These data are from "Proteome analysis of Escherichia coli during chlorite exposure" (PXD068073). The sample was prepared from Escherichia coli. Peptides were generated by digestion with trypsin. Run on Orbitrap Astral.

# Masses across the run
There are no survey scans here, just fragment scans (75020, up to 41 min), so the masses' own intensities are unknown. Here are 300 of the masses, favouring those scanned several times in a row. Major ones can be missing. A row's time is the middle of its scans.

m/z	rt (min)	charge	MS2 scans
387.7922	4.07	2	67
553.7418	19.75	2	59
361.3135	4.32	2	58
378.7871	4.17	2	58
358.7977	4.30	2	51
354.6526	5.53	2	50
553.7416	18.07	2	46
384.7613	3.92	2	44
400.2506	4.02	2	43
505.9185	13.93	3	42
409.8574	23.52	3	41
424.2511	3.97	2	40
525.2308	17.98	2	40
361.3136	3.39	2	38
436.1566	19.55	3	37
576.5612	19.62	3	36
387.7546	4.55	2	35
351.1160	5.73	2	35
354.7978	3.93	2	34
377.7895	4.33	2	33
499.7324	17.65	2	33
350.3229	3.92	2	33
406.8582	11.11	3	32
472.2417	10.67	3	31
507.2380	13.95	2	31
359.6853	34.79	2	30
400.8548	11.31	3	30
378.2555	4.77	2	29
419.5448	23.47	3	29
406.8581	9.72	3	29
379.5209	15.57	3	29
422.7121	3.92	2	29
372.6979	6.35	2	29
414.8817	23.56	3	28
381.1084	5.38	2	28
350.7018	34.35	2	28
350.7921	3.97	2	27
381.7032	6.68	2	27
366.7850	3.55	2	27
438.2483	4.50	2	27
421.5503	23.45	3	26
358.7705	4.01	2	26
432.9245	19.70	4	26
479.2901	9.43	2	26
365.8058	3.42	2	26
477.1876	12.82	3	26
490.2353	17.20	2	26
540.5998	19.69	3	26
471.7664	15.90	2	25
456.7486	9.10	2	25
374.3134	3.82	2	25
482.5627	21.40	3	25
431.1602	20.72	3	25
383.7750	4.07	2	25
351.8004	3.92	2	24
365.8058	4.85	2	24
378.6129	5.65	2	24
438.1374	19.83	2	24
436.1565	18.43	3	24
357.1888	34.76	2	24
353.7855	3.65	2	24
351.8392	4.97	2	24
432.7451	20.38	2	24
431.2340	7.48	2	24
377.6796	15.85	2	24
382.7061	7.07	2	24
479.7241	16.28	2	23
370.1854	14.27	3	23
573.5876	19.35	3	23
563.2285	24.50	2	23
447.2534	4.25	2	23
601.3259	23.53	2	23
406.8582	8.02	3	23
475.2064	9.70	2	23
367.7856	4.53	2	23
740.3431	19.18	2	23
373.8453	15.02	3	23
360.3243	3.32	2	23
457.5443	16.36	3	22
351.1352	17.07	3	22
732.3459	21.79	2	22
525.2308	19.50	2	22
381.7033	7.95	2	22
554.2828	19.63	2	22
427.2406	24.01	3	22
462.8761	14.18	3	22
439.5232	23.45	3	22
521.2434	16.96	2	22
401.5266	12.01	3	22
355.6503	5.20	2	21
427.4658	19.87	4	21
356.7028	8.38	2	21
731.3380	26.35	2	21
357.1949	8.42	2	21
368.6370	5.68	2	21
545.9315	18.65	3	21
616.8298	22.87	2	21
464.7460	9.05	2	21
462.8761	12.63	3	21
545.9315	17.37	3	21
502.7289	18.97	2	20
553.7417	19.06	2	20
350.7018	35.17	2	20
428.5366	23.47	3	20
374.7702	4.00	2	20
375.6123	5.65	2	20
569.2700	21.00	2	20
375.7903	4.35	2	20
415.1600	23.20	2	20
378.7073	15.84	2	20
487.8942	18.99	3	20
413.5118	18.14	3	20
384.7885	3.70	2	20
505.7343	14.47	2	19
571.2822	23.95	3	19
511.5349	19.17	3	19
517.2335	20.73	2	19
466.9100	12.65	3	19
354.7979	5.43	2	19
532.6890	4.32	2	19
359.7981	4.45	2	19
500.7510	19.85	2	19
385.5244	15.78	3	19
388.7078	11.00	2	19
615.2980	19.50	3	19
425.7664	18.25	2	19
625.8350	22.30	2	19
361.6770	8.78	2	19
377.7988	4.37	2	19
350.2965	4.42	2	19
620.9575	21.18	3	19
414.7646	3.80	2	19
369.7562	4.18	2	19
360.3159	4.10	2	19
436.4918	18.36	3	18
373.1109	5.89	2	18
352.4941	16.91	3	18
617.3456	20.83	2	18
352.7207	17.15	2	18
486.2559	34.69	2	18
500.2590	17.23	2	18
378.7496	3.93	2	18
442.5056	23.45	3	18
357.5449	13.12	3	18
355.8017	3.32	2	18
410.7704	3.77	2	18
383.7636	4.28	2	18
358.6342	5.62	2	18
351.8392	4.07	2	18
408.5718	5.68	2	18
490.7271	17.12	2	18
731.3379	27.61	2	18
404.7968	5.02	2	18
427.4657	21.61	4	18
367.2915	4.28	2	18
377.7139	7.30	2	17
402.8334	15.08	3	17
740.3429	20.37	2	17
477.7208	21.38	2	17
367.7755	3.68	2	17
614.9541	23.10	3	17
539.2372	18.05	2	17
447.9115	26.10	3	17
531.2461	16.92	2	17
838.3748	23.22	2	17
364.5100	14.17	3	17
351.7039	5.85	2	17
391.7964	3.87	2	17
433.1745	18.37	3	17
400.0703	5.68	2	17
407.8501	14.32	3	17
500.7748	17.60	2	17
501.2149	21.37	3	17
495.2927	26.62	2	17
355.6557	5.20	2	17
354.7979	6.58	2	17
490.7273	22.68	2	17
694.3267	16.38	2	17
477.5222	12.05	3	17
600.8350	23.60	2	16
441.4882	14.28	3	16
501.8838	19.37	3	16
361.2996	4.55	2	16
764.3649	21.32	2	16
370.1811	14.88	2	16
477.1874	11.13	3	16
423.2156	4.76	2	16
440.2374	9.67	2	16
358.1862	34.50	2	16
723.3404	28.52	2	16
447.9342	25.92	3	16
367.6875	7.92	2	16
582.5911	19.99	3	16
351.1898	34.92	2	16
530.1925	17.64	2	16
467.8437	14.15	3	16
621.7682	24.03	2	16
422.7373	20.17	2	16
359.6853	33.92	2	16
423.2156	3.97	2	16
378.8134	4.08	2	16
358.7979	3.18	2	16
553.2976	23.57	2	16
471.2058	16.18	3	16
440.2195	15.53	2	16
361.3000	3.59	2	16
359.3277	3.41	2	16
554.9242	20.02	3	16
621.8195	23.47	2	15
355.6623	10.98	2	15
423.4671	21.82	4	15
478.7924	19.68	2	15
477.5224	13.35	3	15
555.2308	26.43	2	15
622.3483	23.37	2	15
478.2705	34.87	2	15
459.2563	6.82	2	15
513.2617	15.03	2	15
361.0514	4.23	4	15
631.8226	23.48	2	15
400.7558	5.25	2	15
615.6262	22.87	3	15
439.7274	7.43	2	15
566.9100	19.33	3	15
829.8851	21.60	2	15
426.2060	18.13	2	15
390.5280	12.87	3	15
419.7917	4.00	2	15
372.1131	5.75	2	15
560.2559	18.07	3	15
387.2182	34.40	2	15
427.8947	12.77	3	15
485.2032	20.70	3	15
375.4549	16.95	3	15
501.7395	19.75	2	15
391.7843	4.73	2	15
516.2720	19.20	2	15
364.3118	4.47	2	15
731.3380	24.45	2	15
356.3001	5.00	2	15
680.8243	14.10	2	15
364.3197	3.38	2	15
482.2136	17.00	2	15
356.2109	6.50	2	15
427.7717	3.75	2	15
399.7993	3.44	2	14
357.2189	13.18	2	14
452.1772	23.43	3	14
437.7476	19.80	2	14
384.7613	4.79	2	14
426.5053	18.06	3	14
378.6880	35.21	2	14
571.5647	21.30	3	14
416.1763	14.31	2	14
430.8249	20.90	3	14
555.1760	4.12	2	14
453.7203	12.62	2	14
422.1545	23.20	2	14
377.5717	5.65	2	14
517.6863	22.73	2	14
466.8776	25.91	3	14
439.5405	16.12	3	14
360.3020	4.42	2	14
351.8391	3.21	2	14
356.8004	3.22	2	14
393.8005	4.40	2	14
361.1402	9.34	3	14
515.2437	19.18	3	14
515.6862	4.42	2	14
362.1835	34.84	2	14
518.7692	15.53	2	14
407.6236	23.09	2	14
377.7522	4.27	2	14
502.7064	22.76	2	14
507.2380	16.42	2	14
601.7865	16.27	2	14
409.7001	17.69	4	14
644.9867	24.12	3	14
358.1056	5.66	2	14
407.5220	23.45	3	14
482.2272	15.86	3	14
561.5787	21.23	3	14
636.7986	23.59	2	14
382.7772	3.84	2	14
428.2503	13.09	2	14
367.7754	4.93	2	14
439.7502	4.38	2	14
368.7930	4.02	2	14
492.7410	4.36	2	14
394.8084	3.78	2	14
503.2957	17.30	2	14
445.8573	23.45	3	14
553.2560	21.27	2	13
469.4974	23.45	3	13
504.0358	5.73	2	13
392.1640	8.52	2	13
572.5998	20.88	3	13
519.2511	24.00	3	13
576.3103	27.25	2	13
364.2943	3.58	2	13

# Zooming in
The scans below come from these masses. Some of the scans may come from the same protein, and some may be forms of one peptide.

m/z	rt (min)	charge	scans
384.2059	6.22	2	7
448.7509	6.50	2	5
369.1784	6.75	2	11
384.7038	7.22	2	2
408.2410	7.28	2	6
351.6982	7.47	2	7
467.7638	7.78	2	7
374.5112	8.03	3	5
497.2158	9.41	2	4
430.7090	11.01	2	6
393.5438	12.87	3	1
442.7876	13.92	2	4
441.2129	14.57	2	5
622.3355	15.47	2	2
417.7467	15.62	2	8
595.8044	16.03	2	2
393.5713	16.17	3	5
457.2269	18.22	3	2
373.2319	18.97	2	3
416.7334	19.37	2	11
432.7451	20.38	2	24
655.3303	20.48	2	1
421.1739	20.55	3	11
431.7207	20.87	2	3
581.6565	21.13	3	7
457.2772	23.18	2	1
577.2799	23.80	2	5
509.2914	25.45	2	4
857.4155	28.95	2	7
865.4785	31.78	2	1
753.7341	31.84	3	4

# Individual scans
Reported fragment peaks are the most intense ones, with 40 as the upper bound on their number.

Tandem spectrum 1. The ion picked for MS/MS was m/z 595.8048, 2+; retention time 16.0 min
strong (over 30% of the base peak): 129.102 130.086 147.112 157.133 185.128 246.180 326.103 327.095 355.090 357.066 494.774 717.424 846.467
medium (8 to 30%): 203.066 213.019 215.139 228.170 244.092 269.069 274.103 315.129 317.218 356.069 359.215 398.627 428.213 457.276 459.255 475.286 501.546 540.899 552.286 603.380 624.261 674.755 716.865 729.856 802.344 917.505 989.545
Proposed sequence: SDAAENKGTAVK (confidence 99%)
From: Small ribosomal subunit protein uS7 (rpsG, P66607)
What each peak is:
  129.102 y1-H2O+
  130.086 y1-NH3+
  147.112 y1+
  203.066 b2+
  228.170 y2-H2O+
  244.092 internal EN
  246.180 y2+
  274.103 b3+
  315.129 internal AEN
  317.218 y3+
  359.215 y7++
  457.276 y5-H2O+
  459.255 y9++
  475.286 y5+
  494.774 y10++
  552.286 y11++
  603.380 y6+
  717.424 y7+
  846.467 y8+
  917.505 y9+

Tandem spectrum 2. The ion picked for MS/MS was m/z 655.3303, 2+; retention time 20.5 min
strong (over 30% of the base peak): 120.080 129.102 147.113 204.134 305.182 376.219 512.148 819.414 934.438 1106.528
Proposed sequence: RDWYVVDATGK (confidence 99%)
From: Large ribosomal subunit protein uL13 (rplM, P0AA12)
What each peak is:
  129.102 y1-H2O+
  147.113 y1+
  204.134 y2+
  305.182 y3+
  376.219 y4+
  819.414 b6+
  934.438 b7+
  1106.528 b9+

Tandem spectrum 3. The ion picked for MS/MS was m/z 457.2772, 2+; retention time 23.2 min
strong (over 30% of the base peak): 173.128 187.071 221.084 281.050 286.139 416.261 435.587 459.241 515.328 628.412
Proposed sequence: DAVLVAIGR (confidence 99%)
From: Dihydrolipoyl dehydrogenase (lpdA, P0A9P2)
What each peak is:
  187.071 b2+
  286.139 b3+
  416.261 y4+
  515.328 y5+
  628.412 y6+

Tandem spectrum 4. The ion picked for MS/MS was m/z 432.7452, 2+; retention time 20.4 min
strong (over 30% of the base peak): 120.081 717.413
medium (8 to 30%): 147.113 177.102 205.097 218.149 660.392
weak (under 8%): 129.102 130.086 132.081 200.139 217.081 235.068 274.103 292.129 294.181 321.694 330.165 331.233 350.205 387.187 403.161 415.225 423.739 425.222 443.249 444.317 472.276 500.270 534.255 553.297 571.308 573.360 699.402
Proposed sequence: FGSELLAK (confidence 99%)
From: Small ribosomal subunit protein uS7 (rpsG, P66607)
What each peak is:
  120.081 F immonium
  129.102 y1-H2O+
  130.086 y1-NH3+
  147.113 y1+
  177.102 a2+
  200.139 y2-H2O+
  205.097 b2+
  217.081 internal SE
  218.149 y2+
  274.103 internal GSE
  292.129 b3+
  321.694 y6-H2O++
  330.165 internal SEL
  331.233 y3+
  350.205 y7-H2O++
  387.187 internal GSEL
  403.161 b4-H2O+
  423.739 p-H2O++
  443.249 internal SELL
  444.317 y4+
  534.255 b5+
  573.360 y5+
  660.392 y6+
  699.402 y7-H2O+
  717.413 y7+

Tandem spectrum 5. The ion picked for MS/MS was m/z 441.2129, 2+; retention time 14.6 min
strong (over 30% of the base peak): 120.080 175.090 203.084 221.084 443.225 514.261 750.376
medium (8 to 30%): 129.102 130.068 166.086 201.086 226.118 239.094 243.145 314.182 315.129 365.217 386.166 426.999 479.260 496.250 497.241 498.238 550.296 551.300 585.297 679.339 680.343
Proposed sequence: MAEANKAF (confidence 99%)
From: Small ribosomal subunit protein uS7 (rpsG, P66607)
What each peak is:
  120.080 F immonium
  166.086 y1+
  175.090 a2+
  201.086 internal AE
  203.084 b2+
  243.145 internal NK
  314.182 internal ANK
  315.129 internal EAN
  365.217 y3+
  386.166 internal AEAN
  443.225 internal EANK
  479.260 y4+
  550.296 y5+
  679.339 y6+
  750.376 y7+

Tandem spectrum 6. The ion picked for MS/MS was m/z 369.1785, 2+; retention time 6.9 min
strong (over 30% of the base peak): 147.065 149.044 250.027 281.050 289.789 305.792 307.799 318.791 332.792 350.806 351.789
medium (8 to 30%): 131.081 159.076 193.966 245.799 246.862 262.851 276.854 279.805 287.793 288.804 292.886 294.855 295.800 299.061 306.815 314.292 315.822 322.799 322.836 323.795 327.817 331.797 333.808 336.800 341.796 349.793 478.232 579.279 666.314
Proposed sequence: ASTAMEK (confidence 90%)
From: Large ribosomal subunit protein uL23 (rplW, P0ADZ2)
What each peak is:
  131.081 a2+
  159.076 b2+
  478.232 y4+
  579.279 y5+
  666.314 y6+

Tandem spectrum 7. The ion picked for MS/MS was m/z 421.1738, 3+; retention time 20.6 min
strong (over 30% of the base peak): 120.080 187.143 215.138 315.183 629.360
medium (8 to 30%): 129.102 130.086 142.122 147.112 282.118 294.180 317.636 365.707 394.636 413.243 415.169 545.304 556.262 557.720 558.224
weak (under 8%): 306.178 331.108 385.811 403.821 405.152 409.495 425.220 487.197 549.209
Proposed sequence: none found

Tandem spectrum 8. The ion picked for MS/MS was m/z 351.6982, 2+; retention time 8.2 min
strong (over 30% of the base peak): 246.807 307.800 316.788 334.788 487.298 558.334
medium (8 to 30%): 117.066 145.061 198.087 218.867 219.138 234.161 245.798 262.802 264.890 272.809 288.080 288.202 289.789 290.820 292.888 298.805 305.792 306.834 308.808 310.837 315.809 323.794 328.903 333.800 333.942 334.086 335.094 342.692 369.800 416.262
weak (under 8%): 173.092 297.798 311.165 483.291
Proposed sequence: GSAAQIR (confidence 98%)
From: DNA-directed RNA polymerase subunit beta' (rpoC, P0A8T8)
What each peak is:
  117.066 a2+
  145.061 b2+
  198.087 b3-H2O+
  288.202 y2+
  342.692 p-H2O++
  416.262 y3+
  487.298 y4+
  558.334 y5+

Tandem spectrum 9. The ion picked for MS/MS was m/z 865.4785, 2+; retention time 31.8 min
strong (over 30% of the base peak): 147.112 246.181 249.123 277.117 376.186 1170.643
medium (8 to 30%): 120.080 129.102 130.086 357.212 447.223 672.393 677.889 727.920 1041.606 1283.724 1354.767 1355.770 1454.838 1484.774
Proposed sequence: FEVALENVRPTVEVK (confidence 99%)
From: Small ribosomal subunit protein uS7 (rpsG, P66607)
What each peak is:
  120.080 F immonium
  129.102 y1-H2O+
  130.086 y1-NH3+
  147.112 y1+
  246.181 y2+
  249.123 a2+
  277.117 b2+
  357.212 y3-H2O+
  376.186 b3+
  447.223 b4+
  672.393 y6+
  677.889 y12++
  1041.606 y9+
  1170.643 y10+
  1283.724 y11+
  1354.767 y12+
  1355.770 y12+ iso1
  1484.774 b13+

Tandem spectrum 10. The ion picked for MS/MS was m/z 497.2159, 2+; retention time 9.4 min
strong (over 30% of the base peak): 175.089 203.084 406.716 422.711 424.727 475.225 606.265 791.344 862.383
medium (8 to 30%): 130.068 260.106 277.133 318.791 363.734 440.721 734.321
Proposed sequence: MAGQMGNER (confidence 99%)
From: Large ribosomal subunit protein uL3 (rplC, P60440)
What each peak is:
  175.089 a2+
  203.084 b2+
  260.106 b3+
  475.225 y4+
  606.265 y5+
  734.321 y6+
  791.344 y7+
  862.383 y8+

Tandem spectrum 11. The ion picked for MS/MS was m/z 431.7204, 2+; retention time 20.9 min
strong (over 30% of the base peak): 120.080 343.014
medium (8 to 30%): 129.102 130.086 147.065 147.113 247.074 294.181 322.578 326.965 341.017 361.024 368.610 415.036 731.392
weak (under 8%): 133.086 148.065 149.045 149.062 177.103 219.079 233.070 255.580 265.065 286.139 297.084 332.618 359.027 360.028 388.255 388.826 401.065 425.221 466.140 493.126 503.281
Proposed sequence: MDLDGLAK (confidence 90%)
From: Ribosomal RNA large subunit methyltransferase K/L (rlmL, Q8XDB2)
What each peak is:
  129.102 y1-H2O+
  130.086 y1-NH3+
  147.113 y1+
  219.079 a2+
  247.074 b2+
  388.255 y4+
  503.281 y5+
  731.392 y7+

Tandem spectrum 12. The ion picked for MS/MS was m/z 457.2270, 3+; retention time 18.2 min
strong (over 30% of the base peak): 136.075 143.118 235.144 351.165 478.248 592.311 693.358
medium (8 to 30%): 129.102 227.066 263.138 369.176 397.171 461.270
Proposed sequence: EDGIYVTMEGKK (confidence 90%)
From: Dihydrolipoyl dehydrogenase (lpdA, P0A9P2)
What each peak is:
  129.102 y1-H2O+
  136.075 Y immonium
  227.066 b2-H2O+
  235.144 internal YV-CO
  263.138 internal YV
  397.171 b4-H2O+
  461.270 y4+
  478.248 y8++
  592.311 y5+
  693.358 y6+

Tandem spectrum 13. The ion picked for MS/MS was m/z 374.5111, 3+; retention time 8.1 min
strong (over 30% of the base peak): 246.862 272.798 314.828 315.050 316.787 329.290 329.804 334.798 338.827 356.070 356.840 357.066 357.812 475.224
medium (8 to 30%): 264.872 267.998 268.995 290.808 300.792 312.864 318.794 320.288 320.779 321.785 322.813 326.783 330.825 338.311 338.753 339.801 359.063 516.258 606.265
Proposed sequence: KMAGQMGNER (confidence 60%); or something unlisted (confidence 40%)
From: Large ribosomal subunit protein uL3 (rplC, P60440), if the peptide is right
What each peak is:
  475.224 y4+
  516.258 b5+
  606.265 y5+

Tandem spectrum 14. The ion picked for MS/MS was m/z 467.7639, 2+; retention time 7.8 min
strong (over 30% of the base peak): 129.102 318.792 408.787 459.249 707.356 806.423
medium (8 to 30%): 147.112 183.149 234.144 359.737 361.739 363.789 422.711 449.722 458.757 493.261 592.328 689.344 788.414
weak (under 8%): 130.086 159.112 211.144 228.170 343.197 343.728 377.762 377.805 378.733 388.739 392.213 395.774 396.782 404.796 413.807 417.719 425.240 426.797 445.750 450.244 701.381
Proposed sequence: KVDVTGTSK (confidence 99%)
From: Large ribosomal subunit protein uL3 (rplC, P60440)
What each peak is:
  129.102 y1-H2O+
  130.086 y1-NH3+
  147.112 y1+
  211.144 b2-NH3+
  228.170 b2+
  234.144 y2+
  343.197 b3+
  392.213 y4+
  425.240 b4-NH3+
  458.757 p-H2O++
  459.249 p-NH3++
  493.261 y5+
  592.328 y6+
  689.344 y7-H2O+
  701.381 b7+
  707.356 y7+
  788.414 b8+
  806.423 y8+

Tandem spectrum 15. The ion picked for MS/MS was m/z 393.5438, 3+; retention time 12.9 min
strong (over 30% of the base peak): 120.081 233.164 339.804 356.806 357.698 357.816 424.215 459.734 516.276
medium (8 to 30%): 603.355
Proposed sequence: FIADEKNVSR (confidence 90%)
From: Exu regulon transcriptional regulator (exuR, P0ACL3)
What each peak is:
  120.081 F immonium
  233.164 a2+
  357.698 y6-H2O++
  424.215 y7++
  459.734 y8++
  516.276 y9++
  603.355 y5+

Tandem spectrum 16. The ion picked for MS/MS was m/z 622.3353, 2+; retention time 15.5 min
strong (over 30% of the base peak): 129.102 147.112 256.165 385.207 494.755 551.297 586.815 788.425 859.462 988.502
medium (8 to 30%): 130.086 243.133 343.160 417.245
Proposed sequence: AAIEAGDKAAAQK (confidence 99%)
From: Small ribosomal subunit protein bS20 (rpsT, P0A7U9)
What each peak is:
  129.102 y1-H2O+
  130.086 y1-NH3+
  147.112 y1+
  243.133 internal IE
  256.165 b3+
  385.207 b4+
  417.245 y4+
  494.755 y10++
  551.297 y11++
  586.815 y12++
  788.425 y8+
  859.462 y9+
  988.502 y10+

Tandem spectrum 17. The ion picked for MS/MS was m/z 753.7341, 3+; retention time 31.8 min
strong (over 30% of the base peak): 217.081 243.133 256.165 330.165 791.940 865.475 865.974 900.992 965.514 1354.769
Proposed sequence: SELEAFEVALENVRPTVEVK (confidence 90%)
From: Small ribosomal subunit protein uS7 (rpsG, P66607)
What each peak is:
  217.081 b2+
  243.133 internal EL
  330.165 b3+
  791.940 y14++
  865.475 y15++
  865.974 y15++ iso1
  900.992 y16++
  965.514 y17++
  1354.769 y12+

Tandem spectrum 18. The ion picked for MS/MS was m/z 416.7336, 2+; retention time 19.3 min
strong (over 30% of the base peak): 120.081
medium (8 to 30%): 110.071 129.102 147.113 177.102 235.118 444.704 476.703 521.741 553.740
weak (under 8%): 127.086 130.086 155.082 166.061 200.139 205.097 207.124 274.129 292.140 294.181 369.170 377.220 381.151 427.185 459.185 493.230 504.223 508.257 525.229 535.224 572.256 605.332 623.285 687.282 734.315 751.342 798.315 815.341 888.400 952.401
Proposed sequence: NLEVMVK (confidence 90%)
From: Small ribosomal subunit protein uS11 (rpsK, P0A7S1)
What each peak is:
  129.102 y1-H2O+
  130.086 y1-NH3+
  147.113 y1+
  200.139 a2+
  377.220 y3+
  605.332 y5+

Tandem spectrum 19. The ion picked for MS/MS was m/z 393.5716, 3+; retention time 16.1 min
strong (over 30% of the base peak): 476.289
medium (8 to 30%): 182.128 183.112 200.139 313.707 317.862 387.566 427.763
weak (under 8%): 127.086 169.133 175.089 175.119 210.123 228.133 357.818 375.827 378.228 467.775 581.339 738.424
Proposed sequence: QVPVEVRPVR (confidence 99%)
From: Small ribosomal subunit protein uS7 (rpsG, P66607)
What each peak is:
  175.119 y1+
  200.139 a2+
  210.123 b2-H2O+
  228.133 b2+
  313.707 y5++
  317.862 y8+++
  378.228 y6++
  387.566 p-H2O+++
  427.763 y7++
  467.775 y8-NH3++
  476.289 y8++
  581.339 internal PVEVR
  738.424 y6-NH3+

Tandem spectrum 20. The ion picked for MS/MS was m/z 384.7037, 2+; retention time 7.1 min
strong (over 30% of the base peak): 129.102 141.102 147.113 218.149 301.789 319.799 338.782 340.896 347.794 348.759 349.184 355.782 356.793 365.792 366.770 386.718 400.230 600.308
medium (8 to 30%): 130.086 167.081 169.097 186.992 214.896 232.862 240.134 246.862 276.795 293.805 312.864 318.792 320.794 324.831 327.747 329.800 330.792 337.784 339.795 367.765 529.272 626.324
Proposed sequence: APAEPQR (confidence 90%)
From: Dihydrolipoyl dehydrogenase (lpdA, P0A9P2)
What each peak is:
  141.102 a2+
  169.097 b2+
  240.134 b3+
  349.184 y6++
  400.230 y3+
  529.272 y4+
  600.308 y5+

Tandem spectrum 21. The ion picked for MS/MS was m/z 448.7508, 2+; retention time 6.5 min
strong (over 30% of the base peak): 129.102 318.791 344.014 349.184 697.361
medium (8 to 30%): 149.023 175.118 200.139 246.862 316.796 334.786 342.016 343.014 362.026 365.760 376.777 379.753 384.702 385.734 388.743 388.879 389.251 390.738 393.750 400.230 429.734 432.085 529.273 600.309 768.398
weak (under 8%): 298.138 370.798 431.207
Against scan 20, the neutral mass is about 128.09 Da heavier. Shared peaks include that scan's y3+, y4+, y5+ and y6++.
Proposed sequence: KAPAEPQR (confidence 99%)
From: Dihydrolipoyl dehydrogenase (lpdA, P0A9P2)
What each peak is:
  175.118 y1+
  200.139 b2+
  298.138 internal PAE
  349.184 y6++
  384.702 y7++
  400.230 y3+
  529.273 y4+
  600.309 y5+
  697.361 y6+
  768.398 y7+

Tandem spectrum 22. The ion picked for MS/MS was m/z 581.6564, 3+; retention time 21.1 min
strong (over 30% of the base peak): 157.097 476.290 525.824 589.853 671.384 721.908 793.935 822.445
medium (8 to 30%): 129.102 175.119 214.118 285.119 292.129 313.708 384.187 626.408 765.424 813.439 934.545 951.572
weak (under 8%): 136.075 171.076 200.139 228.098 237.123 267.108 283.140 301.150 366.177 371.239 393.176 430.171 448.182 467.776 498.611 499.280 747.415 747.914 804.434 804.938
Against scan 19, this peptide measures about 564.25 Da heavier. Recurring here: that scan's y1+, y5++ and y8++.
Proposed sequence: VGGSTYQVPVEVRPVR (confidence 99%)
From: Small ribosomal subunit protein uS7 (rpsG, P66607)
What each peak is:
  129.102 a2+
  136.075 Y immonium
  157.097 b2+
  175.119 y1+
  214.118 b3+
  283.140 b4-H2O+
  292.129 internal YQ
  301.150 b4+
  313.708 y5++
  371.239 y3+
  384.187 b5-H2O+
  393.176 internal TYQ
  467.776 y8-NH3++
  476.290 y8++
  525.824 y9++
  589.853 y10++
  626.408 y5+
  671.384 y11++
  721.908 y12++
  765.424 y13++
  793.935 y14++
  813.439 y15-H2O++
  822.445 y15++
  934.545 y8-NH3+
  951.572 y8+

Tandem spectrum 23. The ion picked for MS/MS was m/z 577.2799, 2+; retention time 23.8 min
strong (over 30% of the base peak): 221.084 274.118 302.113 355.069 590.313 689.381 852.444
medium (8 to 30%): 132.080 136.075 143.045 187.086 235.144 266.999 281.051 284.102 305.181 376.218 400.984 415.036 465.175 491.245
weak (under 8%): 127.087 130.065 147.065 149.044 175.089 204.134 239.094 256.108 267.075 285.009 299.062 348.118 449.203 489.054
Relative to scan 2, this peptide measures about 156.10 Da lighter. The peaks in common include scan 2's y2+, y3+ and y4+.
Proposed sequence: DWYVVDATGK (confidence 99%)
From: Large ribosomal subunit protein uL13 (rplM, P0AA12)
What each peak is:
  136.075 Y immonium
  204.134 y2+
  274.118 a2+
  284.102 b2-H2O+
  302.113 b2+
  305.181 y3+
  376.218 y4+
  465.175 b3+
  491.245 y5+
  590.313 y6+
  689.381 y7+
  852.444 y8+

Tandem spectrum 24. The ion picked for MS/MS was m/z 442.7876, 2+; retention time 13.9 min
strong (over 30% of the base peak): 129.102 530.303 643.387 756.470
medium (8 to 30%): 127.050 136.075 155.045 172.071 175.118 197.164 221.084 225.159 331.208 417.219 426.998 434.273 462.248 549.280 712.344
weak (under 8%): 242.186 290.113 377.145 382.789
Proposed sequence: KLLLNQR (confidence 99%)
From: SsrA-binding protein (smpB, P0A834)
What each peak is:
  175.118 y1+
  225.159 b2-NH3+
  242.186 b2+
  417.219 y3+
  434.273 p-NH3++
  530.303 y4+
  643.387 y5+
  756.470 y6+
Probable second peptide in the scan: GNYSMGVR, charge 2, m/z 442.21; its peaks: b2+ 172.071, y3+ 331.208, y4+ 462.248, y5+ 549.280, y6+ 712.344

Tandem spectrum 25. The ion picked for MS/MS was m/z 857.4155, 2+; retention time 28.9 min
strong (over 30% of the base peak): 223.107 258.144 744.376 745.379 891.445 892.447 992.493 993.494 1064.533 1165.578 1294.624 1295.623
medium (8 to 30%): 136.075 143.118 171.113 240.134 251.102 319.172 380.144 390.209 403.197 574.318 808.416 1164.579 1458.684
Proposed sequence: GISYETATFPWAASGR (confidence 99%)
From: Dihydrolipoyl dehydrogenase (lpdA, P0A9P2)
What each peak is:
  136.075 Y immonium
  143.118 a2+
  171.113 b2+
  240.134 b3-H2O+
  258.144 b3+
  319.172 y3+
  380.144 internal SYE
  390.209 y4+
  403.197 b4-H2O+
  744.376 y7+
  891.445 y8+
  892.447 y8+ iso1
  992.493 y9+
  1164.579 y11+

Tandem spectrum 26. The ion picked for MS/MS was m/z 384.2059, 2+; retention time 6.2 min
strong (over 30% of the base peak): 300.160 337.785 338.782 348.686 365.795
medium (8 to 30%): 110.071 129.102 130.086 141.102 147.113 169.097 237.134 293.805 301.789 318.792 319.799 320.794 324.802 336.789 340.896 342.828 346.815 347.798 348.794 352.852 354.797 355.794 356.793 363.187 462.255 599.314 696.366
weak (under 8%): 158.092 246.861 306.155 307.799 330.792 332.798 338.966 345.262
Proposed sequence: APHVSEK (confidence 99%)
From: Large ribosomal subunit protein uL23 (rplW, P0ADZ2)
What each peak is:
  110.071 H immonium
  129.102 y1-H2O+
  130.086 y1-NH3+
  141.102 a2+
  147.113 y1+
  169.097 b2+
  237.134 internal HV
  300.160 y5++
  306.155 b3+
  348.686 y6++
  363.187 y3+
  462.255 y4+
  599.314 y5+
  696.366 y6+

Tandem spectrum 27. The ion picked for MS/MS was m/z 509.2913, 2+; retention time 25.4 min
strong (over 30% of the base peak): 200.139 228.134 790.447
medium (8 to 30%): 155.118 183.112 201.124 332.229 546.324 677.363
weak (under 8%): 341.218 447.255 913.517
Proposed sequence: NILMVDGKK (confidence 99%)
From: Small ribosomal subunit protein uS7 (rpsG, P66607)
What each peak is:
  200.139 a2+
  228.134 b2+
  332.229 y3+
  341.218 b3+
  447.255 y4+
  546.324 y5+
  677.363 y6+
  790.447 y7+

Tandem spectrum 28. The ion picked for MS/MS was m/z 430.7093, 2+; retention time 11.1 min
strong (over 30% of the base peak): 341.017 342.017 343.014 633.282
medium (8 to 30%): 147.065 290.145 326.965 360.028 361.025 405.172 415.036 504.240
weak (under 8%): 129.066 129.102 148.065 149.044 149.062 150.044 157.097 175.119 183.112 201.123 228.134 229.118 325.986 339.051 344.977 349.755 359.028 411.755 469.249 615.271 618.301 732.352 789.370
Proposed sequence: AGVEVDDR (confidence 99%)
From: Dihydrolipoyl dehydrogenase (lpdA, P0A9P2)
What each peak is:
  129.066 b2+
  175.119 y1+
  228.134 b3+
  290.145 y2+
  405.172 y3+
  504.240 y4+
  615.271 y5-H2O+
  633.282 y5+
  732.352 y6+
  789.370 y7+

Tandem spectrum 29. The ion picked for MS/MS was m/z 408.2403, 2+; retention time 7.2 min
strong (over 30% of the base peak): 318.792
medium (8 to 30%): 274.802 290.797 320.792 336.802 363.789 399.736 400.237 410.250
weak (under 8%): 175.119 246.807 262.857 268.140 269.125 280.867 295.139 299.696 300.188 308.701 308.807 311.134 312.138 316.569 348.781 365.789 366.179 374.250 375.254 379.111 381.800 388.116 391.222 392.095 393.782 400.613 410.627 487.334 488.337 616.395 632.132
Proposed sequence: AQEIARK (confidence 90%)
From: Formate-dependent phosphoribosylglycinamide formyltransferase (purT, Q8XCJ9)
What each peak is:
  311.134 b3-H2O+
  374.250 y3+
  487.334 y4+

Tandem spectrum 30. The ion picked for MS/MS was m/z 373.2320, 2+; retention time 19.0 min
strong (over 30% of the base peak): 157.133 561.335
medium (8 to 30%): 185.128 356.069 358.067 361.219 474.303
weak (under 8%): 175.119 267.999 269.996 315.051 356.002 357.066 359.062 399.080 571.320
Proposed sequence: AISLSVR (confidence 98%)
From: Small ribosomal subunit protein bS1 (rpsA, P0AG69)
What each peak is:
  157.133 a2+
  175.119 y1+
  185.128 b2+
  361.219 y3+
  474.303 y4+
  561.335 y5+

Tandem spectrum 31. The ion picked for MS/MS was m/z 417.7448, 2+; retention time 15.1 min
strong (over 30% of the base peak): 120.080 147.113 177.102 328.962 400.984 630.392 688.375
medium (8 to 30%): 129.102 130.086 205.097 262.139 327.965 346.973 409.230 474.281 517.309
Proposed sequence: GFIRVDK (confidence 99%)
From: Dihydrolipoyl dehydrogenase (lpdA, P0A9P2)
What each peak is:
  120.080 F immonium
  129.102 y1-H2O+
  130.086 y1-NH3+
  147.113 y1+
  177.102 a2+
  205.097 b2+
  262.139 y2+
  409.230 p-NH3++
  474.281 b4+
  517.309 y4+
  630.392 y5+
  688.375 b6+

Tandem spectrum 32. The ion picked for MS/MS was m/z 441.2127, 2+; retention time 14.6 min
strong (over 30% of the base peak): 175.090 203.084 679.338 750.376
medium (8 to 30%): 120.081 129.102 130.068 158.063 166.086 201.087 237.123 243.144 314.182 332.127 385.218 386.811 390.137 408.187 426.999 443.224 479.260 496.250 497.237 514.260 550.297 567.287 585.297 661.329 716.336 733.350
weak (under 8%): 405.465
The same precursor as scan 5 and at about the same time. Shared peaks include scan 5's b2+, y1+, y4+, y5+, y6+ and y7+.
Proposed sequence: MAEANKAF (confidence 99%)
From: Small ribosomal subunit protein uS7 (rpsG, P66607)
What each peak is:
  120.081 F immonium
  166.086 y1+
  175.090 a2+
  201.087 internal AE
  203.084 b2+
  237.123 y2+
  243.144 internal NK
  314.182 internal ANK
  332.127 b3+
  385.218 internal ANKA
  443.224 internal EANK
  479.260 y4+
  550.297 y5+
  661.329 y6-H2O+
  679.338 y6+
  716.336 b7+
  733.350 y7-NH3+
  750.376 y7+

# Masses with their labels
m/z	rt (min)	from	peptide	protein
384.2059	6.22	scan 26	APHVSEK	rplW
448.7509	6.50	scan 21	KAPAEPQR	lpdA
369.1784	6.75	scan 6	ASTAMEK	rplW
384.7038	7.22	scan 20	APAEPQR	lpdA
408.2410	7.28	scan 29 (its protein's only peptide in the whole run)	AQEIARK	purT (rests on one peptide)
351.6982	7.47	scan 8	GSAAQIR	rpoC
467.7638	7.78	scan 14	KVDVTGTSK	rplC
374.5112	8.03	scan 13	KMAGQMGNER (uncertain)	rplC, if the peptide is right
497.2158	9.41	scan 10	MAGQMGNER	rplC
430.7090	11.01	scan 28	AGVEVDDR	lpdA
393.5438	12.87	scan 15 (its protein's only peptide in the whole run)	FIADEKNVSR	exuR (rests on one peptide)
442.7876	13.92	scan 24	KLLLNQR	smpB
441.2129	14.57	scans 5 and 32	MAEANKAF	rpsG
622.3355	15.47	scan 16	AAIEAGDKAAAQK	rpsT
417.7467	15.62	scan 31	GFIRVDK	lpdA
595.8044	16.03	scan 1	SDAAENKGTAVK	rpsG
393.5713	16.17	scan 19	QVPVEVRPVR	rpsG
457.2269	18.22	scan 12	EDGIYVTMEGKK	lpdA
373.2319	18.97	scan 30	AISLSVR	rpsA
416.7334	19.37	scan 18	NLEVMVK	rpsK
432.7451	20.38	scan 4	FGSELLAK	rpsG
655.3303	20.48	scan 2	RDWYVVDATGK	rplM
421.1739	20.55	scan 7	unassigned	-
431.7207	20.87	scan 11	MDLDGLAK	rlmL
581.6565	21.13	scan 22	VGGSTYQVPVEVRPVR	rpsG
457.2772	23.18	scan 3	DAVLVAIGR	lpdA
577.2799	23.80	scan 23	DWYVVDATGK	rplM
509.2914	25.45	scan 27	NILMVDGKK	rpsG
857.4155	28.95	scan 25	GISYETATFPWAASGR	lpdA
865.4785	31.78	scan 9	FEVALENVRPTVEVK	rpsG
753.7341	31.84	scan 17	SELEAFEVALENVRPTVEVK	rpsG

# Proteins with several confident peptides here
- Scans 1, 4, 5, 9, 17, 19, 22, 27 and 32: 8 peptides of Small ribosomal subunit protein uS7 (rpsG, P66607). These scans cover residues 18-25, 28-36, 57-76, 80-95, 125-136 and 144-151 of its 156 residues.
- Scans 2 and 23: 2 peptides of Large ribosomal subunit protein uL13 (rplM, P0AA12). These scans cover residues 13-23 of its 142 residues.
- Scans 3, 12, 20, 21, 25, 28 and 31: 7 peptides of Dihydrolipoyl dehydrogenase (lpdA, P0A9P2). These scans cover residues 245-263, 265-273, 285-299 and 371-386 of its 474 residues.
- Scans 6 and 26: 2 peptides of Large ribosomal subunit protein uL23 (rplW, P0ADZ2). These scans cover residues 13-26 of its 100 residues.
- Scans 10 and 14: 2 peptides of Large ribosomal subunit protein uL3 (rplC, P60440). These scans cover residues 106-114 and 161-169 of its 209 residues. Scan 13 may belong here too.